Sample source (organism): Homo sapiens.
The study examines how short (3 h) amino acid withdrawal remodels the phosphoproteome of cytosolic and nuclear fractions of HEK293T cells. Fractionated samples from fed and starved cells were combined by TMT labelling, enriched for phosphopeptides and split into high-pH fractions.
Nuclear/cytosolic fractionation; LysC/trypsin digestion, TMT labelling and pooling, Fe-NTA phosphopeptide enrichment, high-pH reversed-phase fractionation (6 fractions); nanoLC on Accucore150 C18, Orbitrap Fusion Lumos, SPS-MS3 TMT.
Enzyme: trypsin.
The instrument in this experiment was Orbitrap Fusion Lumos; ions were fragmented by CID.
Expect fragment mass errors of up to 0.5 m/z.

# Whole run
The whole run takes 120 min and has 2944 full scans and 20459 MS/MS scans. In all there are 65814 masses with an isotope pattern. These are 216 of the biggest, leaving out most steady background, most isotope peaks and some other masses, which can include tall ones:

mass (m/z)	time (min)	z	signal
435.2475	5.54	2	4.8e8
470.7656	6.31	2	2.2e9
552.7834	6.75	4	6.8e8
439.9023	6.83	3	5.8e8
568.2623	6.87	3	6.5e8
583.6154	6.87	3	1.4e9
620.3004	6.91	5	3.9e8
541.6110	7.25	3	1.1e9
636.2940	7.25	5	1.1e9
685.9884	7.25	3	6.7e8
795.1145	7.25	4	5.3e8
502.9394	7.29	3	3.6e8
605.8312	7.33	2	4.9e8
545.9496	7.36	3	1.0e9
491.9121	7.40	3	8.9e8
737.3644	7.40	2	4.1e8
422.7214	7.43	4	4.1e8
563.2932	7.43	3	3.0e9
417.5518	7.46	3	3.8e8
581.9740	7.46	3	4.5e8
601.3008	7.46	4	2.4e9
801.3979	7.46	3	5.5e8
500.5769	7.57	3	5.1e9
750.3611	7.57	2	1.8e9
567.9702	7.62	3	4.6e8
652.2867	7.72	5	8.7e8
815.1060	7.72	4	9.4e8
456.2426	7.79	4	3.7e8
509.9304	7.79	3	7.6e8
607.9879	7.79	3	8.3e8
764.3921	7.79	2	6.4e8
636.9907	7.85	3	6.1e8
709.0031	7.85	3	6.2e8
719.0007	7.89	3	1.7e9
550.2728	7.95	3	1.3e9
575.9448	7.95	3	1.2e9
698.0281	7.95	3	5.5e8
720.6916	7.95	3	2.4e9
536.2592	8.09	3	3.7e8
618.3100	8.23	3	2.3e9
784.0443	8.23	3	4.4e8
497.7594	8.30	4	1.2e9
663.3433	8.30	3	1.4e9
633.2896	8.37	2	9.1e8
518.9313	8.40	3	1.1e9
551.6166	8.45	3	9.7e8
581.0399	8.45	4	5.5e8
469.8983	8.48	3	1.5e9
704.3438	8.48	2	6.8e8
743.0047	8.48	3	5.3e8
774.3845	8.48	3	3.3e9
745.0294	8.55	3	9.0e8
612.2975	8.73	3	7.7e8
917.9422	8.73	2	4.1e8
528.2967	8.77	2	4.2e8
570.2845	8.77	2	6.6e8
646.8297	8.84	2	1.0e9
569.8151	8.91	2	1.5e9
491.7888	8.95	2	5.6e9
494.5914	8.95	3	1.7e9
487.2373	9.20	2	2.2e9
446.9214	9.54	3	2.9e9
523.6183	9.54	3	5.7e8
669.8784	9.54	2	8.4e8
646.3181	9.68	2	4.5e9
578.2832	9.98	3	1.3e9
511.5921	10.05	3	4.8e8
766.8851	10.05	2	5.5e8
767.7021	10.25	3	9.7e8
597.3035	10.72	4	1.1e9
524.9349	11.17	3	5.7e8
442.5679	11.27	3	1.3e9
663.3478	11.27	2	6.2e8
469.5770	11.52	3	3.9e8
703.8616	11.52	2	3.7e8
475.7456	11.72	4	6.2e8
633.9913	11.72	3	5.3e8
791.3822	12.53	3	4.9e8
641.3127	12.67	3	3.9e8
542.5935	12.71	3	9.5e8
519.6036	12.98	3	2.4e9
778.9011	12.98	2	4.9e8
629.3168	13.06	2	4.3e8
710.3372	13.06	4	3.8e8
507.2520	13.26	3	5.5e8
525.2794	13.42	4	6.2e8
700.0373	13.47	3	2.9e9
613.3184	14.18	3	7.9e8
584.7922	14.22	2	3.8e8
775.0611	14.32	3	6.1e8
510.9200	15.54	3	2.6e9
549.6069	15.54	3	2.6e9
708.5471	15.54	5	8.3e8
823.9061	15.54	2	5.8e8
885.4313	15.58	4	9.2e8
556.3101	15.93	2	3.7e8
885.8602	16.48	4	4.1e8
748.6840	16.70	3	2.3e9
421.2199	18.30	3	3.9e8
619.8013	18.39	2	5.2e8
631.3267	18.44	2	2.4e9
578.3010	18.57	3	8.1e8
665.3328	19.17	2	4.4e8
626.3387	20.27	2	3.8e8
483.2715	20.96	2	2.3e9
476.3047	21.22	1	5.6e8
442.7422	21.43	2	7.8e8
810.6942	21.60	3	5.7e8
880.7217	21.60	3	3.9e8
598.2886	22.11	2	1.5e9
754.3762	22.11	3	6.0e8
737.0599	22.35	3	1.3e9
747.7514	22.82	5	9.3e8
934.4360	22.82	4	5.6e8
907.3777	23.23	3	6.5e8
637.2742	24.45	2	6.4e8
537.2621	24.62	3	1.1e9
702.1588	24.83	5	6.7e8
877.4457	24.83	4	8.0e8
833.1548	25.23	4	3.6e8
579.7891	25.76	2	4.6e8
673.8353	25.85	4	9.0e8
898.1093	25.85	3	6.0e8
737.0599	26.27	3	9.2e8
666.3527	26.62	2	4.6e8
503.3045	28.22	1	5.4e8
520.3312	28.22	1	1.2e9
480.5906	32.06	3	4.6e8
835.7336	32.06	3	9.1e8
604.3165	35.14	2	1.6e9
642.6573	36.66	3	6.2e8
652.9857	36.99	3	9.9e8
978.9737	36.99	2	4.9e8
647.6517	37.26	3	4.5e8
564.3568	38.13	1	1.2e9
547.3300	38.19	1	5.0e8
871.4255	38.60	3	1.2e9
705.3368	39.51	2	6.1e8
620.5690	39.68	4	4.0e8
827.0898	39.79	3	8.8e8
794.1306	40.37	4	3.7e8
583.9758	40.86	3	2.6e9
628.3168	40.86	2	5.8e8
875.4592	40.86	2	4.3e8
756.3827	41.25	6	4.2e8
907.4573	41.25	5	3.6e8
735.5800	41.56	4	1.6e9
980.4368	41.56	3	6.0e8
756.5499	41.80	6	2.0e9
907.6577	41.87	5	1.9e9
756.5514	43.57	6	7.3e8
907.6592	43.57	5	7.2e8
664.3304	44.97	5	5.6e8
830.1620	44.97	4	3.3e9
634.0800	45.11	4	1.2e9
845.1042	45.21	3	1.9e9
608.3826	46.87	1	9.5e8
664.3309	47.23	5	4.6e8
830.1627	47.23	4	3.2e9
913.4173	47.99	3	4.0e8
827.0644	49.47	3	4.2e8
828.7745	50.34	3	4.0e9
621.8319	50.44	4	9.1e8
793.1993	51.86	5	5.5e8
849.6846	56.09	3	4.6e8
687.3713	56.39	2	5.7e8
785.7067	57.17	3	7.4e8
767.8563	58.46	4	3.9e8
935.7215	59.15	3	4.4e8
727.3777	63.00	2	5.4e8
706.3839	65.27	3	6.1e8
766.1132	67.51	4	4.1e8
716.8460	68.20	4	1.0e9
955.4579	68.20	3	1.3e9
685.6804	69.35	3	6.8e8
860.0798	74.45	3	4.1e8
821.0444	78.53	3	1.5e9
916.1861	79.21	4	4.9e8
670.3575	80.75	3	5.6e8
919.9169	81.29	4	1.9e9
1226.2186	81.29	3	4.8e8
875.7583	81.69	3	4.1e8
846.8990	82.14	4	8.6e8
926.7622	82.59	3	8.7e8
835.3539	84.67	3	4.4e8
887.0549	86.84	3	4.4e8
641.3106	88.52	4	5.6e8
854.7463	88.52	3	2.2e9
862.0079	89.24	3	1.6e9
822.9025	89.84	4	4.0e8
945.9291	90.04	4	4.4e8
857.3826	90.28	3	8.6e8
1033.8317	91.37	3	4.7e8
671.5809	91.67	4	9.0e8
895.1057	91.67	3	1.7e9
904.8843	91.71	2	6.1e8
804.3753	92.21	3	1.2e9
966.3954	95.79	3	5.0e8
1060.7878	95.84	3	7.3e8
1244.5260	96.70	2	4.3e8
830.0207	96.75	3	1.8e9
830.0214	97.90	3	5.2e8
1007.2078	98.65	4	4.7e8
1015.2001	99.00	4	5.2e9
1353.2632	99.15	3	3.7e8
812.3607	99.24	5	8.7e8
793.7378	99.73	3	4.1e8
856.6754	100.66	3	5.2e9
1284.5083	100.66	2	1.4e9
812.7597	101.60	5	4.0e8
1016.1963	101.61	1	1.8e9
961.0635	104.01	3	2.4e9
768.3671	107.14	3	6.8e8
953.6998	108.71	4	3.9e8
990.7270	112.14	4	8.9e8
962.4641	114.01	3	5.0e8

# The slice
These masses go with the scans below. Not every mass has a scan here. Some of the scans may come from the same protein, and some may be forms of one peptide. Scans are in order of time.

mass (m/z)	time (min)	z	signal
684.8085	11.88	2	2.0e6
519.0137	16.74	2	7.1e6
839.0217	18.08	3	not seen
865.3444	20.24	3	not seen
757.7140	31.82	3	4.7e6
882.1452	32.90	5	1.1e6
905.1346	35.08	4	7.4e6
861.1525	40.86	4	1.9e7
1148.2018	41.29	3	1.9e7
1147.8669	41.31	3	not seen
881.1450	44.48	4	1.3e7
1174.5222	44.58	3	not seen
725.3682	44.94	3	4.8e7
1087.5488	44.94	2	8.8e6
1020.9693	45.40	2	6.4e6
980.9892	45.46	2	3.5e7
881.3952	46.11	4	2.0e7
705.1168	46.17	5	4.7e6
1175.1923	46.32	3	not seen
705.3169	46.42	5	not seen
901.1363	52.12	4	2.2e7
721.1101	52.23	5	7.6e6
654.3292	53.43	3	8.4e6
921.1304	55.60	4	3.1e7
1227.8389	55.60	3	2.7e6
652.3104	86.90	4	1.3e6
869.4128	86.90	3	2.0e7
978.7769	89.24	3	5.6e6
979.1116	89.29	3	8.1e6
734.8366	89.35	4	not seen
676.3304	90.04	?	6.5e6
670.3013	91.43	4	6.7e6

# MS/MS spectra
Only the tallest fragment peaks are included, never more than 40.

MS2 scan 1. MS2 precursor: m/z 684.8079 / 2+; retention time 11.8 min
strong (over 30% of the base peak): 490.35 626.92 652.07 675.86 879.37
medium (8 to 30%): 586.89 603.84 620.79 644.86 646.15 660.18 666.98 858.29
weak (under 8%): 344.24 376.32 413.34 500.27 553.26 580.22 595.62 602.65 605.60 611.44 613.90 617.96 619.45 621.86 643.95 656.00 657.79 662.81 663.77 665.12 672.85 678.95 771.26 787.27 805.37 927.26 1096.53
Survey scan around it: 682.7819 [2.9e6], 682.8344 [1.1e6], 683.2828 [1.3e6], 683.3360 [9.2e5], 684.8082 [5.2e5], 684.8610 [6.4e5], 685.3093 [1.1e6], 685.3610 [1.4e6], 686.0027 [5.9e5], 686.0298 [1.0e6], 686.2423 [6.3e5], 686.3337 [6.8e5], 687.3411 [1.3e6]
Peak labels: 553.26 = y4+, 771.26 = y6+ +AF, 858.29 = y7+ +S, 344.24 = b1+ +[TMT6plex]-N, 927.26 = y8-H3PO4+, 413.34 = b2-H3PO4+, 500.27 = b3-H3PO4+, 580.22 = b3-H2O+, 805.37 = b6-H3PO4+, 1096.53 = b8-H3PO4+, 675.86 = prec-H2O++
Assignment: [TMT6plex]-NS[Phospho]SAFSYQR 0.90; [TMT6plex]-NSS[Phospho]AFSYQR 0.10

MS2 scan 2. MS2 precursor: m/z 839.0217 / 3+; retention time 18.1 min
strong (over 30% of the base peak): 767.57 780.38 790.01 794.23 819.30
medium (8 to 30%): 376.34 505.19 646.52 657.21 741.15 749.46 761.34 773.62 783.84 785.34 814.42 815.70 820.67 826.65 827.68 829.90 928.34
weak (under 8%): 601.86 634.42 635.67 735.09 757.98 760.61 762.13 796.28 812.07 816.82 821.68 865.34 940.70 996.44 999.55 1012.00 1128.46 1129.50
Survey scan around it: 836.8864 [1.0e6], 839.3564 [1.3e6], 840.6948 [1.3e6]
Peak labels: 376.34 = y1+ +K[TMT6plex], 505.19 = y2+ +E, 634.42 = y3+ +E, 794.23 = y11++, 928.34 = b6+, 999.55 = b7+ +A, 1128.46 = b8+ +E, 657.21 = b10-H3PO4++, 783.84 = b12-H3PO4++, 996.44 = b15-H2O++, 749.46 = b11++ or y10-H2O++, 1129.50 = b8+ iso1
Assignment: [TMT6plex]-ALEQQEAES[Phospho]DSS[Phospho]DTEEK[TMT6plex] selected as M+1 0.45; [TMT6plex]-ALEQQEAES[Phospho]DS[Phospho]SDTEEK[TMT6plex] selected as M+1 0.15; [TMT6plex]-ALEQQEAESDS[Phospho]S[Phospho]DTEEK[TMT6plex] selected as M+1 0.10; [TMT6plex]-ALEQQEAES[Phospho]DSSDT[Phospho]EEK[TMT6plex] selected as M+1 0.10

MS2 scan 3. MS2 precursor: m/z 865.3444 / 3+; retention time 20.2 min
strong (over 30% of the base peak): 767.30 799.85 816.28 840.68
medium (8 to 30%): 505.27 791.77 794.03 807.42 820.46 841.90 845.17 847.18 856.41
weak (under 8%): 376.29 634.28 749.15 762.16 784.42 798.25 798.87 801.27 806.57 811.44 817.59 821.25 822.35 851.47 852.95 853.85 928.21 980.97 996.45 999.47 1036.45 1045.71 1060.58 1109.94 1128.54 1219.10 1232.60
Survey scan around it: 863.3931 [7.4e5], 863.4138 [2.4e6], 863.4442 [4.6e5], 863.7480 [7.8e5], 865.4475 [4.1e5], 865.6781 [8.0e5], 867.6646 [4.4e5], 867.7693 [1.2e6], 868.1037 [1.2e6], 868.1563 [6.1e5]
Peak labels: 376.29 = y1+ +K[TMT6plex], 505.27 = y2+ +E, 634.28 = y3+ +E, 798.25 = y10++, 999.47 = b7+, 1128.54 = b8+ +E, 980.97 = b14++, 1109.94 = b16++ +EE, 749.15 = y10-H3PO4++, 996.45 = b15-H3PO4++, 1036.45 = b15-H2O++
Assignment: [TMT6plex]-ALEQQEAES[Phospho]DS[Phospho]S[Phospho]DTEEK[TMT6plex] 0.40; [TMT6plex]-ALEQQEAES[Phospho]DS[Phospho]SDT[Phospho]EEK[TMT6plex] 0.20; [TMT6plex]-ALEQQEAES[Phospho]DSS[Phospho]DT[Phospho]EEK[TMT6plex] 0.15; [TMT6plex]-ALEQQEAESDS[Phospho]S[Phospho]DT[Phospho]EEK[TMT6plex] 0.10

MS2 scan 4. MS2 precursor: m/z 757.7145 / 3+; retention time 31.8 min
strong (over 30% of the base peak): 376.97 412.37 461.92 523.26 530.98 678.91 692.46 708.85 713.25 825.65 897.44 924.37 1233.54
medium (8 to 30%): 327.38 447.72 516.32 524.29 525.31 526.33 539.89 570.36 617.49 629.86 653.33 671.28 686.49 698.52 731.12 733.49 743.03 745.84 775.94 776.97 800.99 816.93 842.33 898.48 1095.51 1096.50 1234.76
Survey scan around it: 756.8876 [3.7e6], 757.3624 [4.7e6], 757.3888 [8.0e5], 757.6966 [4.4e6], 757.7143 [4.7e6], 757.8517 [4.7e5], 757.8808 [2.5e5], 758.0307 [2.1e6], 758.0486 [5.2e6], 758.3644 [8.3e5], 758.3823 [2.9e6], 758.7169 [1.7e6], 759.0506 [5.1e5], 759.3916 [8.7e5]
Peak labels: 570.36 = y5+, 671.28 = y6+ +T, 897.44 = y8+ +PE, 1095.51 = y10+ +PT, 516.32 = b4+, 653.33 = b5+ +H, 327.38 = b5++, 376.97 = b6++ +V, 412.37 = b7++ +A, 461.92 = b8++ +V, 678.91 = b12-H2O++, 842.33 = b15-H2O++, 539.89 = b10-H3PO4++ or y10-NH3++, 800.99 = b14++ or y15-H2O++, 898.48 = y8+ iso1, 1096.50 = y10+ iso1
Assignment: [TMT6plex]-ASAGHVAVSS[Phospho]PTPETGPLQR 0.70; [TMT6plex]-ASAGHVAVS[Phospho]SPTPETGPLQR 0.10; [TMT6plex]-ASAGHVAVSSPT[Phospho]PETGPLQR 0.10

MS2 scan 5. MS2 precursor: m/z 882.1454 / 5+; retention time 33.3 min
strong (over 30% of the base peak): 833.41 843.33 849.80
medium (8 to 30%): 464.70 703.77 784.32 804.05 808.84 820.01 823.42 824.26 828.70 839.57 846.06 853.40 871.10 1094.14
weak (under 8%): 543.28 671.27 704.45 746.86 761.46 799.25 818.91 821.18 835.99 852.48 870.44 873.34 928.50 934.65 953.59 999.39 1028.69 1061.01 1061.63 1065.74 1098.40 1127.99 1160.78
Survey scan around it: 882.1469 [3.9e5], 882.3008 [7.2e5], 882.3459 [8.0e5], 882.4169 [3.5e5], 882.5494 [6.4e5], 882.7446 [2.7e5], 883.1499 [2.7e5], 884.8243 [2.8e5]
Peak labels: 1061.63 = y7+, 703.77 = y10++ +DDD, 761.46 = y11++ +D, 818.91 = y12++ +D, 1094.14 = y22+++, 543.28 = b3+ +[TMT6plex]-ALE, 671.27 = b4+ +Q, 928.50 = b6+ +QE, 999.39 = b7+ +A
Assignment: [TMT6plex]-ALEQQEAES[Phospho]DS[Phospho]S[Phospho]DT[Phospho]EEK[TMT6plex]DDDDDDEEDVGK[TMT6plex]R 0.80

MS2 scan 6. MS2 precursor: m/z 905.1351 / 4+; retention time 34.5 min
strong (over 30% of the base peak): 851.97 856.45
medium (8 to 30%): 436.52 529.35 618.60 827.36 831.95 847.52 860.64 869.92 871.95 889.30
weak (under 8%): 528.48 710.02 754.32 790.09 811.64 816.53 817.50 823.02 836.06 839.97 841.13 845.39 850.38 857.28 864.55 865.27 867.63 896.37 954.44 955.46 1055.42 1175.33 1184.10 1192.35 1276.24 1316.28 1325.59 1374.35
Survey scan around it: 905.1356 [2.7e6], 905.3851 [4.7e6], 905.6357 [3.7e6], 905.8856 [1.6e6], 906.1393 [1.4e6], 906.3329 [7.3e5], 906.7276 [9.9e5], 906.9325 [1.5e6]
Peak labels: 436.52 = y5++, 618.60 = y9++, 529.35 = b3+ +[TMT6plex]-VAE, 754.32 = b6+ +PGA, 954.44 = b8+ +EA, 856.45 = y21-H3PO4+++, 790.09 = b14-H3PO4++, 955.46 = b8+ iso1
Assignment: [TMT6plex]-VAEPGAEATS[Phospho]S[Phospho]TGEES[Phospho]GSEHPPAVPM[Oxidation]HNK[TMT6plex] 0.20; [TMT6plex]-VAEPGAEATS[Phospho]S[Phospho]TGEESGS[Phospho]EHPPAVPM[Oxidation]HNK[TMT6plex] 0.10; [TMT6plex]-VAEPGAEATS[Phospho]STGEES[Phospho]GS[Phospho]EHPPAVPM[Oxidation]HNK[TMT6plex] 0.05; [TMT6plex]-VAEPGAEATS[Phospho]ST[Phospho]GEES[Phospho]GSEHPPAVPM[Oxidation]HNK[TMT6plex] 0.05

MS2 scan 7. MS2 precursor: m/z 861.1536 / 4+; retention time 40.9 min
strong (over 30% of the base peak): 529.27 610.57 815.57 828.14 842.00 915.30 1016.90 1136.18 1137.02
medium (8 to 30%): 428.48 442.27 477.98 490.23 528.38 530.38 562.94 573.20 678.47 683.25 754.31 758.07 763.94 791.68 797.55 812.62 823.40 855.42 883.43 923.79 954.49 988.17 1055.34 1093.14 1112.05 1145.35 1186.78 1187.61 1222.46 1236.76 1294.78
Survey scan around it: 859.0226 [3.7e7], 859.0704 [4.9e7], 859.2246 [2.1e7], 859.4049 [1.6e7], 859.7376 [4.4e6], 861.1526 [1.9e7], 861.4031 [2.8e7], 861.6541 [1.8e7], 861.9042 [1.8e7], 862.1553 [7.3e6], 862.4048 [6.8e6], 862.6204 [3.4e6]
Peak labels: 490.23 = y2+ +NK[TMT6plex], 855.42 = y5+ +PMH, 428.48 = y5++, 610.57 = y9++, 815.57 = y13++, 529.27 = b3+ +[TMT6plex]-VAE, 683.25 = b5+ +PG, 754.31 = b6+ +A, 883.43 = b7+ +E, 528.38 = b9++ +AT, 823.40 = b15++, 1112.05 = b20++, 477.98 = y6++ or b8++, 954.49 = y6+ or b8+, 530.38 = b3+ iso1
Assignment: [TMT6plex]-VAEPGAEATSSTGEES[Phospho]GSEHPPAVPMHNK[TMT6plex] 0.20; [TMT6plex]-VAEPGAEATSS[Phospho]TGEESGSEHPPAVPMHNK[TMT6plex] 0.20; [TMT6plex]-VAEPGAEATS[Phospho]STGEESGSEHPPAVPMHNK[TMT6plex] 0.20; [TMT6plex]-VAEPGAEATSSTGEESGS[Phospho]EHPPAVPMHNK[TMT6plex] 0.10

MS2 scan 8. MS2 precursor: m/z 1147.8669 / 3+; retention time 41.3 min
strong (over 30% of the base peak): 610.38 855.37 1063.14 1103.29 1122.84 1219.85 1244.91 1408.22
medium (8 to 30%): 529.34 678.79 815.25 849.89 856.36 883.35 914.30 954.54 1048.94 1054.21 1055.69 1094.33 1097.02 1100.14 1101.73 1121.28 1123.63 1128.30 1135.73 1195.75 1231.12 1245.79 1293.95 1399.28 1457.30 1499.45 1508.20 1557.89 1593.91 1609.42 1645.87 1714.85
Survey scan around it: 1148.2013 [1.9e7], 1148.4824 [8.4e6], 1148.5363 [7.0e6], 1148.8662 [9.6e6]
Peak labels: 855.37 = y5+, 1122.84 = y8+ +PAV, 1219.85 = y9+ +P, 1457.30 = y26++, 529.34 = b3+ +[TMT6plex]-VAE, 883.35 = b7+, 1055.69 = b9+ +AT, 1645.87 = b15+, 1408.22 = b26++, 849.89 = y14-H3PO4++, 1101.73 = y19-H3PO4++, 1231.12 = y22-H3PO4++, 1508.20 = y28-H3PO4++, 1714.85 = b16-H3PO4+, 1063.14 = b20-H3PO4++, 1103.29 = b20-H2O++, 1399.28 = b26-H2O++, 954.54 = y6+ or b8+, 1195.75 = b23-H3PO4++ or y21-H3PO4++, 1244.91 = y21++ or b23++, 1293.95 = b25-H3PO4++ or b24++, 856.36 = y5+ iso1
Assignment: [TMT6plex]-VAEPGAEATSSTGEES[Phospho]GSEHPPAVPMHNK[TMT6plex] 0.65; [TMT6plex]-VAEPGAEATSSTGEESGS[Phospho]EHPPAVPMHNK[TMT6plex] 0.25

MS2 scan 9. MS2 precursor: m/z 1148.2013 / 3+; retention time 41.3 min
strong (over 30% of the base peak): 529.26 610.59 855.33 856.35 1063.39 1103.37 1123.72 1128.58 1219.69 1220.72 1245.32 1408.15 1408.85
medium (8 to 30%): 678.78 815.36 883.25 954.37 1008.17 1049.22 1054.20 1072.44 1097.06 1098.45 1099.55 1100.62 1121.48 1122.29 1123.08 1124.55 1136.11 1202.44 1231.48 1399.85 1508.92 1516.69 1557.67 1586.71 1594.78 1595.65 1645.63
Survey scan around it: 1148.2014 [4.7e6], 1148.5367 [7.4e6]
Peak labels: 855.33 = y5+, 1219.69 = y9+, 678.78 = y10++ +H, 815.36 = y13++ +GSE, 1408.85 = y25++, 1557.67 = y28++ +AEP, 529.26 = b3+ +[TMT6plex]-VAE, 883.25 = b7+, 1516.69 = b14+, 1645.63 = b15+ +E, 1408.15 = b26++, 1202.44 = y9-NH3+, 1063.39 = b20-H3PO4++, 1245.32 = b24-H3PO4++, 954.37 = y6+ or b8+, 1098.45 = y18-NH3++ or y18-H2O++, 856.35 = y5+ iso1, 1220.72 = y9+ iso1
Assignment: [TMT6plex]-VAEPGAEATSSTGEES[Phospho]GSEHPPAVPMHNK[TMT6plex] selected as M+1 0.45; [TMT6plex]-VAEPGAEATSSTGEESGS[Phospho]EHPPAVPMHNK[TMT6plex] selected as M+1 0.10; [TMT6plex]-VAEPGAEATSS[Phospho]TGEESGSEHPPAVPMHNK[TMT6plex] selected as M+1 0.10; [TMT6plex]-VAEPGAEATS[Phospho]STGEESGSEHPPAVPMHNK[TMT6plex] selected as M+1 0.10

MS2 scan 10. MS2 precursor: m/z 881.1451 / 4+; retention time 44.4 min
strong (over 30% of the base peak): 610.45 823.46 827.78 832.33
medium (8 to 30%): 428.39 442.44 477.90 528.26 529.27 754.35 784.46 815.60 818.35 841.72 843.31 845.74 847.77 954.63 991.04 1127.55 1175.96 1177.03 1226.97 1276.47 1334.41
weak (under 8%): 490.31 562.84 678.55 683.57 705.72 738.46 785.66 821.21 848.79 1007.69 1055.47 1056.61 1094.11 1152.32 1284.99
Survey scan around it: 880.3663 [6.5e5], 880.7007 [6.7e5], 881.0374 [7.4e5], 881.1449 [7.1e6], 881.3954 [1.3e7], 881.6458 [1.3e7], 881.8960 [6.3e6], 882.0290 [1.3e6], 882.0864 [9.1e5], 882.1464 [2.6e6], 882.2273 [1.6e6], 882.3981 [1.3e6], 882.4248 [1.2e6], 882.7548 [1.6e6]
Peak labels: 490.31 = y2+ +NK[TMT6plex], 428.39 = y5++ +PMH, 815.60 = y13++, 738.46 = y18+++, 823.46 = y20+++ +S[Phospho]S, 529.27 = b3+ +[TMT6plex]-VAE, 683.57 = b5+ +PG, 754.35 = b6+ +A, 442.44 = b7++ +E, 1055.47 = b9+ +AT, 528.26 = b9++, 1152.32 = b20++, 1334.41 = b24++, 562.84 = b10-H3PO4++, 477.90 = y6++ or b8++, 610.45 = y9++ or y3-NH3+, 954.63 = y6+ or b8+
Assignment: [TMT6plex]-VAEPGAEATS[Phospho]STGEES[Phospho]GSEHPPAVPMHNK[TMT6plex] 0.25; [TMT6plex]-VAEPGAEATSS[Phospho]TGEES[Phospho]GSEHPPAVPMHNK[TMT6plex] 0.15; [TMT6plex]-VAEPGAEATS[Phospho]STGEESGS[Phospho]EHPPAVPMHNK[TMT6plex] 0.10; [TMT6plex]-VAEPGAEATSST[Phospho]GEES[Phospho]GSEHPPAVPMHNK[TMT6plex] 0.05

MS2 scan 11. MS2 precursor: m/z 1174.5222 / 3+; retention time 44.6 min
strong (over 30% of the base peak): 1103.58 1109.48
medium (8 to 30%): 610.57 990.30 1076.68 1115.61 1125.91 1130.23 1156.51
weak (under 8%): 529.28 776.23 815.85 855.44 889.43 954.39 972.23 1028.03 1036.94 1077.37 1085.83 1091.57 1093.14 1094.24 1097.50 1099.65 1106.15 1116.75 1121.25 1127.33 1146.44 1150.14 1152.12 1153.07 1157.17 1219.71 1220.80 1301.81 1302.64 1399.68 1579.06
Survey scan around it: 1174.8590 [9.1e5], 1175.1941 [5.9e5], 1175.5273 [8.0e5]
Peak labels: 855.44 = y5+, 1219.71 = y9+, 610.57 = y9++, 1028.03 = y16++, 529.28 = b3+ +[TMT6plex]-VAE, 1220.80 = y9+ iso1
Assignment: [TMT6plex]-VAEPGAEATS[Phospho]STGEES[Phospho]GSEHPPAVPMHNK[TMT6plex] 0.15; [TMT6plex]-VAEPGAEATS[Phospho]STGEESGS[Phospho]EHPPAVPMHNK[TMT6plex] 0.10; [TMT6plex]-VAEPGAEATSS[Phospho]TGEES[Phospho]GSEHPPAVPMHNK[TMT6plex] 0.10; [TMT6plex]-VAEPGAEATSS[Phospho]TGEESGS[Phospho]EHPPAVPMHNK[TMT6plex] 0.05

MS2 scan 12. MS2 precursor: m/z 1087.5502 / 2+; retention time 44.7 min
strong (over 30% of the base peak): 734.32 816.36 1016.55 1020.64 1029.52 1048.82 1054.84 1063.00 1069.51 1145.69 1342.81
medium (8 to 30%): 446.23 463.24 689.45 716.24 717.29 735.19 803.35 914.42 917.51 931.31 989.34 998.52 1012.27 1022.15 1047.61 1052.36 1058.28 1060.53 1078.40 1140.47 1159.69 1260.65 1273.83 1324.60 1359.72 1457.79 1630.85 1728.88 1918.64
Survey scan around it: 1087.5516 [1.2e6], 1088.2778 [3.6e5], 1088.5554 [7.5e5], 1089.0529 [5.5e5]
Peak labels: 463.24 = y2+ +SK[TMT6plex], 734.32 = y5+ +PSS, 1029.52 = y7+ +QS[Phospho], 1457.79 = y11+, 1728.88 = y14+ +TGI, 446.23 = b2+ +[TMT6plex]-TD, 717.29 = b5+ +TGI, 816.36 = b6+ +V, 917.51 = b7+ +T, 1016.55 = b8+ +V, 1145.69 = b9+ +E, 1273.83 = b10+ +Q, 803.35 = y6-H3PO4+, 931.31 = y7-H3PO4+, 1060.53 = y8-H3PO4+, 1140.47 = y8-H2O+, 1159.69 = y9-H3PO4+, 1260.65 = y10-H3PO4+, 1359.72 = y11-H3PO4+, 1630.85 = y14-H3PO4+, 998.52 = b8-H2O+, 1342.81 = b11-H3PO4+, 689.45 = a5+, 1078.40 = prec-H2O++, 735.19 = y5+ iso1
Assignment: [TMT6plex]-TDTGIVTVEQS[Phospho]PSSSK[TMT6plex] 0.99

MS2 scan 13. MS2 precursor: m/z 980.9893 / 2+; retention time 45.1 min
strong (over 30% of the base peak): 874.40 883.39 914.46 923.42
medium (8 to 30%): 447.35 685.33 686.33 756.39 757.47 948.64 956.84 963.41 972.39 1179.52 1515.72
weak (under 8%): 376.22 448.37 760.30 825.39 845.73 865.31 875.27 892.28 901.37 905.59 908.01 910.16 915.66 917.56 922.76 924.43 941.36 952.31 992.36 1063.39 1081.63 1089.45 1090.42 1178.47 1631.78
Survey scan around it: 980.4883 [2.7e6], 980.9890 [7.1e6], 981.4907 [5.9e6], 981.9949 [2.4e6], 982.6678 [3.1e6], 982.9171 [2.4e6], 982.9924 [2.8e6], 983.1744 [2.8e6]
Peak labels: 376.22 = y1+ +K[TMT6plex], 447.35 = y2+ +A, 756.39 = y5+ +PLV, 923.42 = y6+ +S[Phospho], 1081.63 = y8+ +AS, 1178.47 = y9+ +P, 825.39 = y6-H3PO4+, 905.59 = y6-H2O+, 992.36 = y7-H2O+, 1063.39 = y8-H2O+, 1515.72 = y12-H2O+, 685.33 = b5-H3PO4+, 448.37 = y2+ iso1, 686.33 = b5-H3PO4+ iso1, 924.43 = y6+ iso1
Assignment: [TMT6plex]-TPTSS[Phospho]PASS[Phospho]PLVAK[TMT6plex] 0.25; [TMT6plex]-TPTSSPAS[Phospho]S[Phospho]PLVAK[TMT6plex] 0.25; [TMT6plex]-T[Phospho]PTSSPASS[Phospho]PLVAK[TMT6plex] 0.20; [TMT6plex]-TPTS[Phospho]SPASS[Phospho]PLVAK[TMT6plex] 0.10

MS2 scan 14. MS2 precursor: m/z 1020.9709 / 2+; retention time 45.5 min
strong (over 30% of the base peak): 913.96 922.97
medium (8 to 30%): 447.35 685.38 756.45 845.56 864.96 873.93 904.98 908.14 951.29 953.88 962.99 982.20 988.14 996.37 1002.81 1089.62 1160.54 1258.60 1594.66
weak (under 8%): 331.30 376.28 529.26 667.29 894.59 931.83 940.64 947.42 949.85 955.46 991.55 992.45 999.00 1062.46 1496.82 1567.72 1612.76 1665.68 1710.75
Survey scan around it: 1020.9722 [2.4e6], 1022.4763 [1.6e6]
Peak labels: 376.28 = y1+ +K[TMT6plex], 447.35 = y2+ +A, 756.45 = y5+ +PLV, 1258.60 = y9+, 1710.75 = y13+, 331.30 = b1+ +[TMT6plex]-T, 951.29 = b7+, 1594.66 = b12+, 1665.68 = b13+ +A, 992.45 = y7-H3PO4+, 1160.54 = y9-H3PO4+, 1612.76 = y13-H3PO4+, 685.38 = b5-H3PO4+, 1496.82 = b12-H3PO4+, 1567.72 = b13-H3PO4+
Assignment: [TMT6plex]-TPTSS[Phospho]PAS[Phospho]S[Phospho]PLVAK[TMT6plex] 0.80; [TMT6plex]-TPTS[Phospho]SPAS[Phospho]S[Phospho]PLVAK[TMT6plex] 0.15

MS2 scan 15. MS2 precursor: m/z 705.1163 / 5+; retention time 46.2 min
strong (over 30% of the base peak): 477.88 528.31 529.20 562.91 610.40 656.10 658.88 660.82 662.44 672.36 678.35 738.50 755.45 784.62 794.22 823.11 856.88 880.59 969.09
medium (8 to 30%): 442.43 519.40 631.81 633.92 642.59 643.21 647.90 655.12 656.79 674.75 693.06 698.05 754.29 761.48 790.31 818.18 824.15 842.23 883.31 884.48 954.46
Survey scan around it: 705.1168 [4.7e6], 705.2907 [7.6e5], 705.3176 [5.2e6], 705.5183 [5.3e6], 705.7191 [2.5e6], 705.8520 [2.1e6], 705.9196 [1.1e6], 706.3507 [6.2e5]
Peak labels: 738.50 = y18+++, 794.22 = y19+++ +S[Phospho], 823.11 = y20+++ +S, 856.88 = y21+++ +T, 880.59 = y22+++ +A, 754.29 = b6+, 883.31 = b7+ +E, 477.88 = y6++ or b8++, 954.46 = y6+ or b8+, 884.48 = b7+ iso1
Assignment: [TMT6plex]-VAEPGAEATSS[Phospho]TGEES[Phospho]GSEHPPAVPMHNK[TMT6plex] 0.15; [TMT6plex]-VAEPGAEATSS[Phospho]TGEESGS[Phospho]EHPPAVPMHNK[TMT6plex] 0.10; [TMT6plex]-VAEPGAEATS[Phospho]STGEES[Phospho]GSEHPPAVPMHNK[TMT6plex] 0.10; [TMT6plex]-VAEPGAEATS[Phospho]STGEESGS[Phospho]EHPPAVPMHNK[TMT6plex] 0.10

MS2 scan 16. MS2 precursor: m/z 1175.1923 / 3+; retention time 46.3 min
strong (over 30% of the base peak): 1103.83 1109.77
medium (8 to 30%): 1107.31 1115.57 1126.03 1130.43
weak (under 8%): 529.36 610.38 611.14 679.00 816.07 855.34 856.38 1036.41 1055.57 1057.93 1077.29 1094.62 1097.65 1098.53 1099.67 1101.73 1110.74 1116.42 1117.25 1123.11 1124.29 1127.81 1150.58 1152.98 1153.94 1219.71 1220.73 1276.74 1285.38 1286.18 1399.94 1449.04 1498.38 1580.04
Peak labels: 1219.71 = y9+, 679.00 = y10++ +H, 1107.31 = y18++, 1150.58 = y19++ +S, 529.36 = b3+ +[TMT6plex]-VAE, 1055.57 = b9+, 1101.73 = y19-H3PO4++, 1399.94 = y25-H3PO4++, 1285.38 = b24-H3PO4++, 1220.73 = y9+ iso1
Assignment: [TMT6plex]-VAEPGAEATS[Phospho]STGEESGS[Phospho]EHPPAVPMHNK[TMT6plex] selected as M+2 0.25; [TMT6plex]-VAEPGAEATS[Phospho]STGEES[Phospho]GSEHPPAVPMHNK[TMT6plex] selected as M+2 0.25; [TMT6plex]-VAEPGAEATS[Phospho]ST[Phospho]GEESGSEHPPAVPMHNK[TMT6plex] selected as M+2 0.10; [TMT6plex]-VAEPGAEATSS[Phospho]TGEESGS[Phospho]EHPPAVPMHNK[TMT6plex] selected as M+2 0.05

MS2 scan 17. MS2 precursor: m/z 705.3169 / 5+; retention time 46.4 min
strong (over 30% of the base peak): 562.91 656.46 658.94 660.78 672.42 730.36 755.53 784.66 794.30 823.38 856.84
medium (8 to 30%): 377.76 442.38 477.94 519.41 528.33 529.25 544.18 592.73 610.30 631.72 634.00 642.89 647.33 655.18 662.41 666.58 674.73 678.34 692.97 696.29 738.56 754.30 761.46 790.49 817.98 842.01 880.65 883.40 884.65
Peak labels: 794.30 = y19+++, 856.84 = y21+++ +TS, 880.65 = y22+++ +A, 529.25 = b3+ +[TMT6plex]-VAE, 754.30 = b6+ +PGA, 883.40 = b7+ +E, 477.94 = y6++ or b8++, 610.30 = y9++ or y3-NH3+, 823.38 = b15++ or y20+++
Assignment: [TMT6plex]-VAEPGAEATSSTGEES[Phospho]GS[Phospho]EHPPAVPMHNK[TMT6plex] selected as M+1 0.15; [TMT6plex]-VAEPGAEATSS[Phospho]TGEES[Phospho]GSEHPPAVPMHNK[TMT6plex] selected as M+1 0.10; [TMT6plex]-VAEPGAEATSS[Phospho]TGEESGS[Phospho]EHPPAVPMHNK[TMT6plex] selected as M+1 0.10; [TMT6plex]-VAEPGAEATS[Phospho]STGEES[Phospho]GSEHPPAVPMHNK[TMT6plex] selected as M+1 0.10

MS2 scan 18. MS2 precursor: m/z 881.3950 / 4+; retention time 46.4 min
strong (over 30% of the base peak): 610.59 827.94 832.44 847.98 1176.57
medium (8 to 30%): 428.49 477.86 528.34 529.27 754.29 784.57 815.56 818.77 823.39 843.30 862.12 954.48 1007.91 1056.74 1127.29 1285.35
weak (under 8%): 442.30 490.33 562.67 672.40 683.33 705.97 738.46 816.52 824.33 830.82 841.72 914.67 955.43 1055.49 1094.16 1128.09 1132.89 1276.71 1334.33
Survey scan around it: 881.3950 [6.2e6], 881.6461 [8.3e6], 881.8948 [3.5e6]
Peak labels: 490.33 = y2+ +NK[TMT6plex], 428.49 = y5++ +PMH, 610.59 = y9++, 815.56 = y13++, 1056.74 = y17++, 738.46 = y18+++ +T, 529.27 = b3+ +[TMT6plex]-VAE, 683.33 = b5+ +PG, 754.29 = b6+ +A, 1055.49 = b9+ +EAT, 528.34 = b9++, 1007.91 = y17-H3PO4++, 847.98 = y22-H3PO4+++, 1285.35 = b24-H3PO4++, 477.86 = y6++ or b8++, 954.48 = y6+ or b8+
Assignment: [TMT6plex]-VAEPGAEATS[Phospho]STGEES[Phospho]GSEHPPAVPMHNK[TMT6plex] selected as M+1 0.20; [TMT6plex]-VAEPGAEATSS[Phospho]TGEES[Phospho]GSEHPPAVPMHNK[TMT6plex] selected as M+1 0.20; [TMT6plex]-VAEPGAEATS[Phospho]STGEESGS[Phospho]EHPPAVPMHNK[TMT6plex] selected as M+1 0.10; [TMT6plex]-VAEPGAEATSS[Phospho]TGEESGS[Phospho]EHPPAVPMHNK[TMT6plex] selected as M+1 0.10

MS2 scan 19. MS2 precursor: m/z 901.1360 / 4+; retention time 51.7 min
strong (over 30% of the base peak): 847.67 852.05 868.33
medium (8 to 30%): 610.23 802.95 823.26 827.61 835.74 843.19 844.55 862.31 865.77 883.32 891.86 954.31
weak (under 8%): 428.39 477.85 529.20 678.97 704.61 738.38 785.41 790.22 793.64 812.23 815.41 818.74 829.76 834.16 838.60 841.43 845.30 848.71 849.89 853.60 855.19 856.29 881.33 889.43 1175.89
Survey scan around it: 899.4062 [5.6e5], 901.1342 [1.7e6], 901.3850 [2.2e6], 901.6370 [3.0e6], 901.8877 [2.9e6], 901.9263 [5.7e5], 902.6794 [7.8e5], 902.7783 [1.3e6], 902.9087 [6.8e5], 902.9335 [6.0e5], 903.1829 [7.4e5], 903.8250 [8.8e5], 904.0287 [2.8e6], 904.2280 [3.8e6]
Peak labels: 815.41 = y13++, 529.20 = b3+ +[TMT6plex]-VAE, 883.32 = b7+, 838.60 = b14++, 829.76 = b14-H2O++, 610.23 = y9++ or y3-NH3+, 954.31 = b8+ or y6+
Assignment: [TMT6plex]-VAEPGAEATS[Phospho]S[Phospho]TGEES[Phospho]GSEHPPAVPMHNK[TMT6plex] 0.15; [TMT6plex]-VAEPGAEAT[Phospho]SS[Phospho]TGEES[Phospho]GSEHPPAVPMHNK[TMT6plex] 0.10; [TMT6plex]-VAEPGAEAT[Phospho]S[Phospho]STGEES[Phospho]GSEHPPAVPMHNK[TMT6plex] 0.10; [TMT6plex]-VAEPGAEATS[Phospho]ST[Phospho]GEES[Phospho]GSEHPPAVPMHNK[TMT6plex] 0.10

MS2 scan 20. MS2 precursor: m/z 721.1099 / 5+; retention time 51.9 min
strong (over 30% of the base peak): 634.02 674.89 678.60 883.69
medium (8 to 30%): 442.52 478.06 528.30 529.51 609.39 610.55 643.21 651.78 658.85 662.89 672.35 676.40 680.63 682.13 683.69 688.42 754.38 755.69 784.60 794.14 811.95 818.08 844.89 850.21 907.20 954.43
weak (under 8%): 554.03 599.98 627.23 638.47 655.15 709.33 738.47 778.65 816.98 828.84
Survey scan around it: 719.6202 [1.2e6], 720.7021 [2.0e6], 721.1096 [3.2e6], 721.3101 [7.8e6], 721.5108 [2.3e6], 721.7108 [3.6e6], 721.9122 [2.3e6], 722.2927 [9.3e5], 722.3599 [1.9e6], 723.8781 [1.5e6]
Peak labels: none made
Assignment: unknown

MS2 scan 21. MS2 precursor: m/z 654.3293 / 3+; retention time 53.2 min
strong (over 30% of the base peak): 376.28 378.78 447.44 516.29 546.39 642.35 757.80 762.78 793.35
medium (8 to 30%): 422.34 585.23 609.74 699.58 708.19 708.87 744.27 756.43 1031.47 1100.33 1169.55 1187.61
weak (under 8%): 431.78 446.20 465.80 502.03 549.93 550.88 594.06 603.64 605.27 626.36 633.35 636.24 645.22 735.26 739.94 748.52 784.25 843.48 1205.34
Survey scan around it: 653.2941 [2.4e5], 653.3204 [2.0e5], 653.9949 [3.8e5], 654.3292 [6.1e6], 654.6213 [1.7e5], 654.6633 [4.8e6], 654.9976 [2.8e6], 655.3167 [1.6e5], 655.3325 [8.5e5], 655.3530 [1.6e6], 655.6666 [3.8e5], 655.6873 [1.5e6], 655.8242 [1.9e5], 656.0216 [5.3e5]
Peak labels: 376.28 = y1+ +K[TMT6plex], 447.44 = y2+ +A, 546.39 = y3+ +V, 756.43 = y5+ +PL, 378.78 = y5++, 843.48 = y6+ +S, 422.34 = y6++, 465.80 = y7++ +S, 549.93 = y9++ +PA, 633.35 = y10++ +S[Phospho], 1031.47 = b7+, 516.29 = b7++, 1205.34 = b9+ +SS, 708.19 = b11++ +PL, 757.80 = b12++ +V, 793.35 = b13++ +A, 1100.33 = b8-H2O+, 1187.61 = b9-H2O+, 699.58 = b11-H2O++, 744.27 = b13-H3PO4++
Assignment: [TMT6plex]-T[Phospho]PTSS[Phospho]PASSPLVAK[TMT6plex] 0.55; [TMT6plex]-TPTS[Phospho]S[Phospho]PASSPLVAK[TMT6plex] 0.20; [TMT6plex]-TPT[Phospho]SS[Phospho]PASSPLVAK[TMT6plex] 0.10; [TMT6plex]-T[Phospho]PTS[Phospho]SPASSPLVAK[TMT6plex] 0.05

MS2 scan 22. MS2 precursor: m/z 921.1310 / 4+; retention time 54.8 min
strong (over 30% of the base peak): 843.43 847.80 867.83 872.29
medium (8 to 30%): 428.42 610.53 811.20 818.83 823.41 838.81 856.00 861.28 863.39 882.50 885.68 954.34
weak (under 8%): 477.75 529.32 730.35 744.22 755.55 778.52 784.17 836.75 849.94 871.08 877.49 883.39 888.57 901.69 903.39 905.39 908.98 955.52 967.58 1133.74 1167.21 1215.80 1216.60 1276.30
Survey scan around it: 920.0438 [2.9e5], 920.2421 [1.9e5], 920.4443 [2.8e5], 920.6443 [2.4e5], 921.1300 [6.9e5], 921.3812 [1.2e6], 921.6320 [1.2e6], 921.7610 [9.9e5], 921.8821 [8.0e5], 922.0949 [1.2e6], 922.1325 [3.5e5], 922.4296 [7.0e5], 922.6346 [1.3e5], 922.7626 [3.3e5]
Peak labels: 428.42 = y5++, 610.53 = y9++, 529.32 = b3+ +[TMT6plex]-VAE, 838.81 = b14++, 903.39 = b15++ +E, 954.34 = y6+ or b8+
Assignment: [TMT6plex]-VAEPGAEATS[Phospho]S[Phospho]TGEES[Phospho]GS[Phospho]EHPPAVPMHNK[TMT6plex] 0.10; [TMT6plex]-VAEPGAEAT[Phospho]SS[Phospho]TGEES[Phospho]GS[Phospho]EHPPAVPMHNK[TMT6plex] 0.05; [TMT6plex]-VAEPGAEAT[Phospho]S[Phospho]STGEES[Phospho]GS[Phospho]EHPPAVPMHNK[TMT6plex] 0.05; [TMT6plex]-VAEPGAEATS[Phospho]ST[Phospho]GEES[Phospho]GS[Phospho]EHPPAVPMHNK[TMT6plex] 0.05

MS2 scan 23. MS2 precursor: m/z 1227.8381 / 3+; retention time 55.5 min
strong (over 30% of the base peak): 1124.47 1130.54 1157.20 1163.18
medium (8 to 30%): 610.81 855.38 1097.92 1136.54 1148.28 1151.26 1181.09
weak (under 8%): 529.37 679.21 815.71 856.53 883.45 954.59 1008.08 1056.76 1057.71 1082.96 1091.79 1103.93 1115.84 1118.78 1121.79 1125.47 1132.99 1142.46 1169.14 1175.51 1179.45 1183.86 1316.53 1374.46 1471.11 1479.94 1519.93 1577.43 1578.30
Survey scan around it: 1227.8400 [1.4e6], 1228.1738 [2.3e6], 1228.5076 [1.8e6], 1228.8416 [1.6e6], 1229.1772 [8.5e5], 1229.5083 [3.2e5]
Peak labels: 855.38 = y5+, 610.81 = y9++, 815.71 = y13++, 1056.76 = y17++, 1577.43 = y26++, 529.37 = b3+ +[TMT6plex]-VAE, 883.45 = b7+, 1163.18 = b19++, 1097.92 = y18-H3PO4++, 1479.94 = y25-H3PO4++, 1124.47 = b10-H3PO4+, 1125.47 = b10-H3PO4+ iso1
Assignment: [TMT6plex]-VAEPGAEATS[Phospho]S[Phospho]T[Phospho]GEES[Phospho]GSEHPPAVPMHNK[TMT6plex] 0.15; [TMT6plex]-VAEPGAEATS[Phospho]S[Phospho]TGEES[Phospho]GS[Phospho]EHPPAVPMHNK[TMT6plex] 0.10; [TMT6plex]-VAEPGAEAT[Phospho]SS[Phospho]T[Phospho]GEES[Phospho]GSEHPPAVPMHNK[TMT6plex] 0.10; [TMT6plex]-VAEPGAEATS[Phospho]S[Phospho]T[Phospho]GEESGS[Phospho]EHPPAVPMHNK[TMT6plex] 0.05

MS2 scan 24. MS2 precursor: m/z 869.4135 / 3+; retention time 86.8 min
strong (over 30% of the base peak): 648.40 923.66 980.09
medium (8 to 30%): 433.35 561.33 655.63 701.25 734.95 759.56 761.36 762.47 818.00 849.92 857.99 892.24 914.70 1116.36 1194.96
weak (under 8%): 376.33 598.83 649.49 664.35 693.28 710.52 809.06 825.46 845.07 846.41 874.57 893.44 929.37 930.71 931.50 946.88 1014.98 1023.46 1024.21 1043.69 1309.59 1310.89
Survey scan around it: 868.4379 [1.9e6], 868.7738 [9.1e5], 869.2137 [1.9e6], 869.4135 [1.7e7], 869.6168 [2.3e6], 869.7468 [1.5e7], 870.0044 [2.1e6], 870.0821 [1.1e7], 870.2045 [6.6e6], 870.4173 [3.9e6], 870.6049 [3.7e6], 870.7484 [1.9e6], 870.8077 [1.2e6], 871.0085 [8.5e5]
Peak labels: 376.33 = y1+ +K[TMT6plex], 433.35 = y2+ +G, 561.33 = y3+ +Q, 648.40 = y4+ +S, 664.35 = b4+, 923.66 = b14++, 980.09 = b15++ +L, 1116.36 = b18++ +SQG, 809.06 = y13-H3PO4++, 818.00 = b13-H3PO4++, 761.36 = b5-H2O+ or y5+, 857.99 = y13++ or b13-H2O++, 914.70 = y14++ or b14-H2O++, 649.49 = y4+ iso1
Assignment: [TMT6plex]-SFAEDIS[Phospho]ADEDDQILSQGK[TMT6plex] 0.98

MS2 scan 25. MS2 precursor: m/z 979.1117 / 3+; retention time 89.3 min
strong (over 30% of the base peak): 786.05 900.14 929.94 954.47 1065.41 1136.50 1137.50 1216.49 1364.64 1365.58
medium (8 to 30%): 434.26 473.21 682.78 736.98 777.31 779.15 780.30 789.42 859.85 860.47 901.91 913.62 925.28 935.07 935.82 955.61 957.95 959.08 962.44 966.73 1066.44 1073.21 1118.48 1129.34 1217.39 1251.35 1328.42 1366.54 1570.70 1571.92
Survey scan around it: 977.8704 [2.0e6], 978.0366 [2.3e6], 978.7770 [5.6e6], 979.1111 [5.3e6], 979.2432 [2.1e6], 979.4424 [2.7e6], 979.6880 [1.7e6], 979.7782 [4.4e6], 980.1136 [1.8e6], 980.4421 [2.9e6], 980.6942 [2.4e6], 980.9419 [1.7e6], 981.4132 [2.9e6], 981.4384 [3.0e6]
Peak labels: 434.26 = y4+, 1129.34 = y10+, 1216.49 = y11+ +S, 1570.70 = y15+, 786.05 = y15++, 900.14 = y17++ +PM, 935.82 = y18++ +A, 1073.21 = y20++ +FE, 789.42 = b5+, 1065.41 = b7+ +FE, 1136.50 = b8+ +A, 1364.64 = b10+ +PM, 682.78 = b10++, 859.85 = b14++, 1251.35 = b21++, 736.98 = y15-H3PO4++ or y14++, 777.31 = y15-NH3++ or y15-H2O++, 1118.48 = y11-H3PO4+ or b8-H2O+, 1066.44 = b7+ iso1, 1137.50 = b8+ iso1, 1217.39 = y11+ iso1, 1365.58 = b10+ iso1
Assignment: [TMT6plex]-VTTEEFEAPMPSAVSGDDS[Phospho]QLTASR selected as M+1 0.65; [TMT6plex]-VTTEEFEAPMPSAVSGDDSQLTAS[Phospho]R selected as M+1 0.10; [TMT6plex]-VTTEEFEAPMPSAVS[Phospho]GDDSQLTASR selected as M+1 0.10

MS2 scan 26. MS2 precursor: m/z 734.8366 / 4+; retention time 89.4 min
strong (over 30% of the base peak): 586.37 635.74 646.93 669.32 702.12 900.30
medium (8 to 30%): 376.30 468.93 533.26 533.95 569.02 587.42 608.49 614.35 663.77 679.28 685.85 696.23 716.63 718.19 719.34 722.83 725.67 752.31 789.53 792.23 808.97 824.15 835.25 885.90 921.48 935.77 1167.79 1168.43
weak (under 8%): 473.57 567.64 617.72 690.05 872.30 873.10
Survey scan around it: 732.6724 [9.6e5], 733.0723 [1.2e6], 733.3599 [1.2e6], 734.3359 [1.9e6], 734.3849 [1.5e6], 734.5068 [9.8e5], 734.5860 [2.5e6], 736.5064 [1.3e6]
Peak labels: 900.30 = y17++, 935.77 = y18++ +A, 789.53 = b5+, 468.93 = b6++ +F, 569.02 = b8++ +EA
Assignment: [TMT6plex]-VTTEEFEAPMPSAVSGDDSQLTAS[Phospho]R selected as M+2 0.20; [TMT6plex]-VTTEEFEAPMPSAVSGDDSQLT[Phospho]ASR selected as M+2 0.10; [TMT6plex]-VTTEEFEAPMPSAVSGDDS[Phospho]QLTASR selected as M+2 0.10

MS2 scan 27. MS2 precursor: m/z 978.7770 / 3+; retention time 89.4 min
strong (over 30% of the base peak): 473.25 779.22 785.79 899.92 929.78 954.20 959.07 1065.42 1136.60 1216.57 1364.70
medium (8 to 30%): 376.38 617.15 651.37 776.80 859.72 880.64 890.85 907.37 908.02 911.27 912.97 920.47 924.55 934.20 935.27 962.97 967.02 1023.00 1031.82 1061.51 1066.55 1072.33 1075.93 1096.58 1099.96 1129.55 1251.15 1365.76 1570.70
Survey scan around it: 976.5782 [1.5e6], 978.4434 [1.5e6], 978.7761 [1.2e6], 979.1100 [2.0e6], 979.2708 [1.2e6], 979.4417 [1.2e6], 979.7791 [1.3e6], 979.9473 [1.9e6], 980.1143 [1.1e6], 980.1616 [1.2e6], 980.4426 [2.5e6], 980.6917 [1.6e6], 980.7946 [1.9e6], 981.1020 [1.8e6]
Peak labels: 1072.33 = y9+, 1129.55 = y10+ +G, 1216.57 = y11+ +S, 1570.70 = y15+, 785.79 = y15++, 899.92 = y17++ +PM, 935.27 = y18++ +A, 1065.42 = b7+, 1136.60 = b8+ +A, 1364.70 = b10+ +PM, 1251.15 = b21++, 1066.55 = b7+ iso1, 1365.76 = b10+ iso1
Assignment: [TMT6plex]-VTTEEFEAPMPSAVSGDDS[Phospho]QLTASR 0.55; [TMT6plex]-VTTEEFEAPMPSAVSGDDSQLTAS[Phospho]R 0.15; [TMT6plex]-VTTEEFEAPMPSAVSGDDSQLT[Phospho]ASR 0.10; [TMT6plex]-VTTEEFEAPMPSAVS[Phospho]GDDSQLTASR 0.05

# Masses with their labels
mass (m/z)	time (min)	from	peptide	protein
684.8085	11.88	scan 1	[TMT6plex]-NS[Phospho]SAFSYQR (site uncertain)	NCAPD3
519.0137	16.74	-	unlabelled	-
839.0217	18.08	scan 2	[TMT6plex]-ALEQQEAES[Phospho]DSS[Phospho]DTEEK[TMT6plex] selected as M+1 (only a guess)	MAK16, if the peptide is right
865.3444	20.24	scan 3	[TMT6plex]-ALEQQEAES[Phospho]DS[Phospho]S[Phospho]DTEEK[TMT6plex] (site uncertain)	MAK16
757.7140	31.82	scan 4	[TMT6plex]-ASAGHVAVSS[Phospho]PTPETGPLQR (site uncertain)	NCAPD3
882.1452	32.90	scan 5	[TMT6plex]-ALEQQEAES[Phospho]DS[Phospho]S[Phospho]DT[Phospho]EEK[TMT6plex]DDDDDDEEDVGK[TMT6plex]R (uncertain)	MAK16, if the peptide is right
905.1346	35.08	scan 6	[TMT6plex]-VAEPGAEATS[Phospho]S[Phospho]TGEES[Phospho]GSEHPPAVPM[Oxidation]HNK[TMT6plex] (only a guess)	RRP1B, if the peptide is right
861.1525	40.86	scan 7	[TMT6plex]-VAEPGAEATSSTGEES[Phospho]GSEHPPAVPMHNK[TMT6plex] (only a guess)	RRP1B, if the peptide is right
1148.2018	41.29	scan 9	[TMT6plex]-VAEPGAEATSSTGEES[Phospho]GSEHPPAVPMHNK[TMT6plex] selected as M+1 (only a guess)	RRP1B, if the peptide is right
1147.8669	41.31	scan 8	[TMT6plex]-VAEPGAEATSSTGEES[Phospho]GSEHPPAVPMHNK[TMT6plex] (site uncertain)	RRP1B
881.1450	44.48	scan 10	[TMT6plex]-VAEPGAEATS[Phospho]STGEES[Phospho]GSEHPPAVPMHNK[TMT6plex] (only a guess)	RRP1B, if the peptide is right
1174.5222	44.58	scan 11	[TMT6plex]-VAEPGAEATS[Phospho]STGEES[Phospho]GSEHPPAVPMHNK[TMT6plex] (only a guess)	RRP1B, if the peptide is right
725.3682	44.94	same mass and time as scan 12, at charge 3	[TMT6plex]-TDTGIVTVEQS[Phospho]PSSSK[TMT6plex]	BOD1L1
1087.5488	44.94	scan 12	[TMT6plex]-TDTGIVTVEQS[Phospho]PSSSK[TMT6plex]	BOD1L1
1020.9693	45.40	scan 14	[TMT6plex]-TPTSS[Phospho]PAS[Phospho]S[Phospho]PLVAK[TMT6plex] (site uncertain)	RRP1B
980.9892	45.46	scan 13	[TMT6plex]-TPTSS[Phospho]PASS[Phospho]PLVAK[TMT6plex] (only a guess)	RRP1B, if the peptide is right
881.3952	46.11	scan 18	[TMT6plex]-VAEPGAEATS[Phospho]STGEES[Phospho]GSEHPPAVPMHNK[TMT6plex] selected as M+1 (only a guess)	RRP1B, if the peptide is right
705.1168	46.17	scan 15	[TMT6plex]-VAEPGAEATSS[Phospho]TGEES[Phospho]GSEHPPAVPMHNK[TMT6plex] (only a guess)	RRP1B, if the peptide is right
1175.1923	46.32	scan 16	[TMT6plex]-VAEPGAEATS[Phospho]STGEESGS[Phospho]EHPPAVPMHNK[TMT6plex] selected as M+2 (only a guess)	RRP1B, if the peptide is right
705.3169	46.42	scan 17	[TMT6plex]-VAEPGAEATSSTGEES[Phospho]GS[Phospho]EHPPAVPMHNK[TMT6plex] selected as M+1 (only a guess)	RRP1B, if the peptide is right
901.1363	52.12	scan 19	[TMT6plex]-VAEPGAEATS[Phospho]S[Phospho]TGEES[Phospho]GSEHPPAVPMHNK[TMT6plex] (only a guess)	RRP1B, if the peptide is right
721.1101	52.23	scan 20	unlabelled	-
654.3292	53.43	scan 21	[TMT6plex]-T[Phospho]PTSS[Phospho]PASSPLVAK[TMT6plex] (site uncertain)	RRP1B
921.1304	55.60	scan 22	[TMT6plex]-VAEPGAEATS[Phospho]S[Phospho]TGEES[Phospho]GS[Phospho]EHPPAVPMHNK[TMT6plex] (only a guess)	RRP1B, if the peptide is right
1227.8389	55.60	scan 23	[TMT6plex]-VAEPGAEATS[Phospho]S[Phospho]T[Phospho]GEES[Phospho]GSEHPPAVPMHNK[TMT6plex] (only a guess)	RRP1B, if the peptide is right
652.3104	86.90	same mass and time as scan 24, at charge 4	[TMT6plex]-SFAEDIS[Phospho]ADEDDQILSQGK[TMT6plex]	RRP1B
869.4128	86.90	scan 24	[TMT6plex]-SFAEDIS[Phospho]ADEDDQILSQGK[TMT6plex]	RRP1B
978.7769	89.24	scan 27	[TMT6plex]-VTTEEFEAPMPSAVSGDDS[Phospho]QLTASR (site uncertain)	BOD1L1
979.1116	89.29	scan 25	[TMT6plex]-VTTEEFEAPMPSAVSGDDS[Phospho]QLTASR selected as M+1 (site uncertain)	BOD1L1
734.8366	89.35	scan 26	[TMT6plex]-VTTEEFEAPMPSAVSGDDSQLTAS[Phospho]R selected as M+2 (only a guess)	BOD1L1, if the peptide is right
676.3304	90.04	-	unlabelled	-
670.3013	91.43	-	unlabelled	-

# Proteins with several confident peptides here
- Scans 1 and 4: 2 peptides of Condensin-2 complex subunit D3 (NCAPD3, P42695). These scans cover residues 506-514 and 1320-1339 of its 1498 residues.
- Scans 8, 14, 21 and 24: 3 peptides of Ribosomal RNA processing protein 1 homolog B (RRP1B, Q14684). These scans cover residues 344-362, 443-471 and 728-741 of its 758 residues. Scans 6, 7, 9, 10, 11, 13, 15, 16, 17, 18, 19, 22 and 23 may belong here too.
- Scans 12, 25 and 27: 2 peptides of Biorientation of chromosomes in cell division protein 1-like 1 (BOD1L1, Q8NFC6). These scans cover residues 2110-2134 and 2895-2910 of its 3051 residues. Scan 26 may belong here too.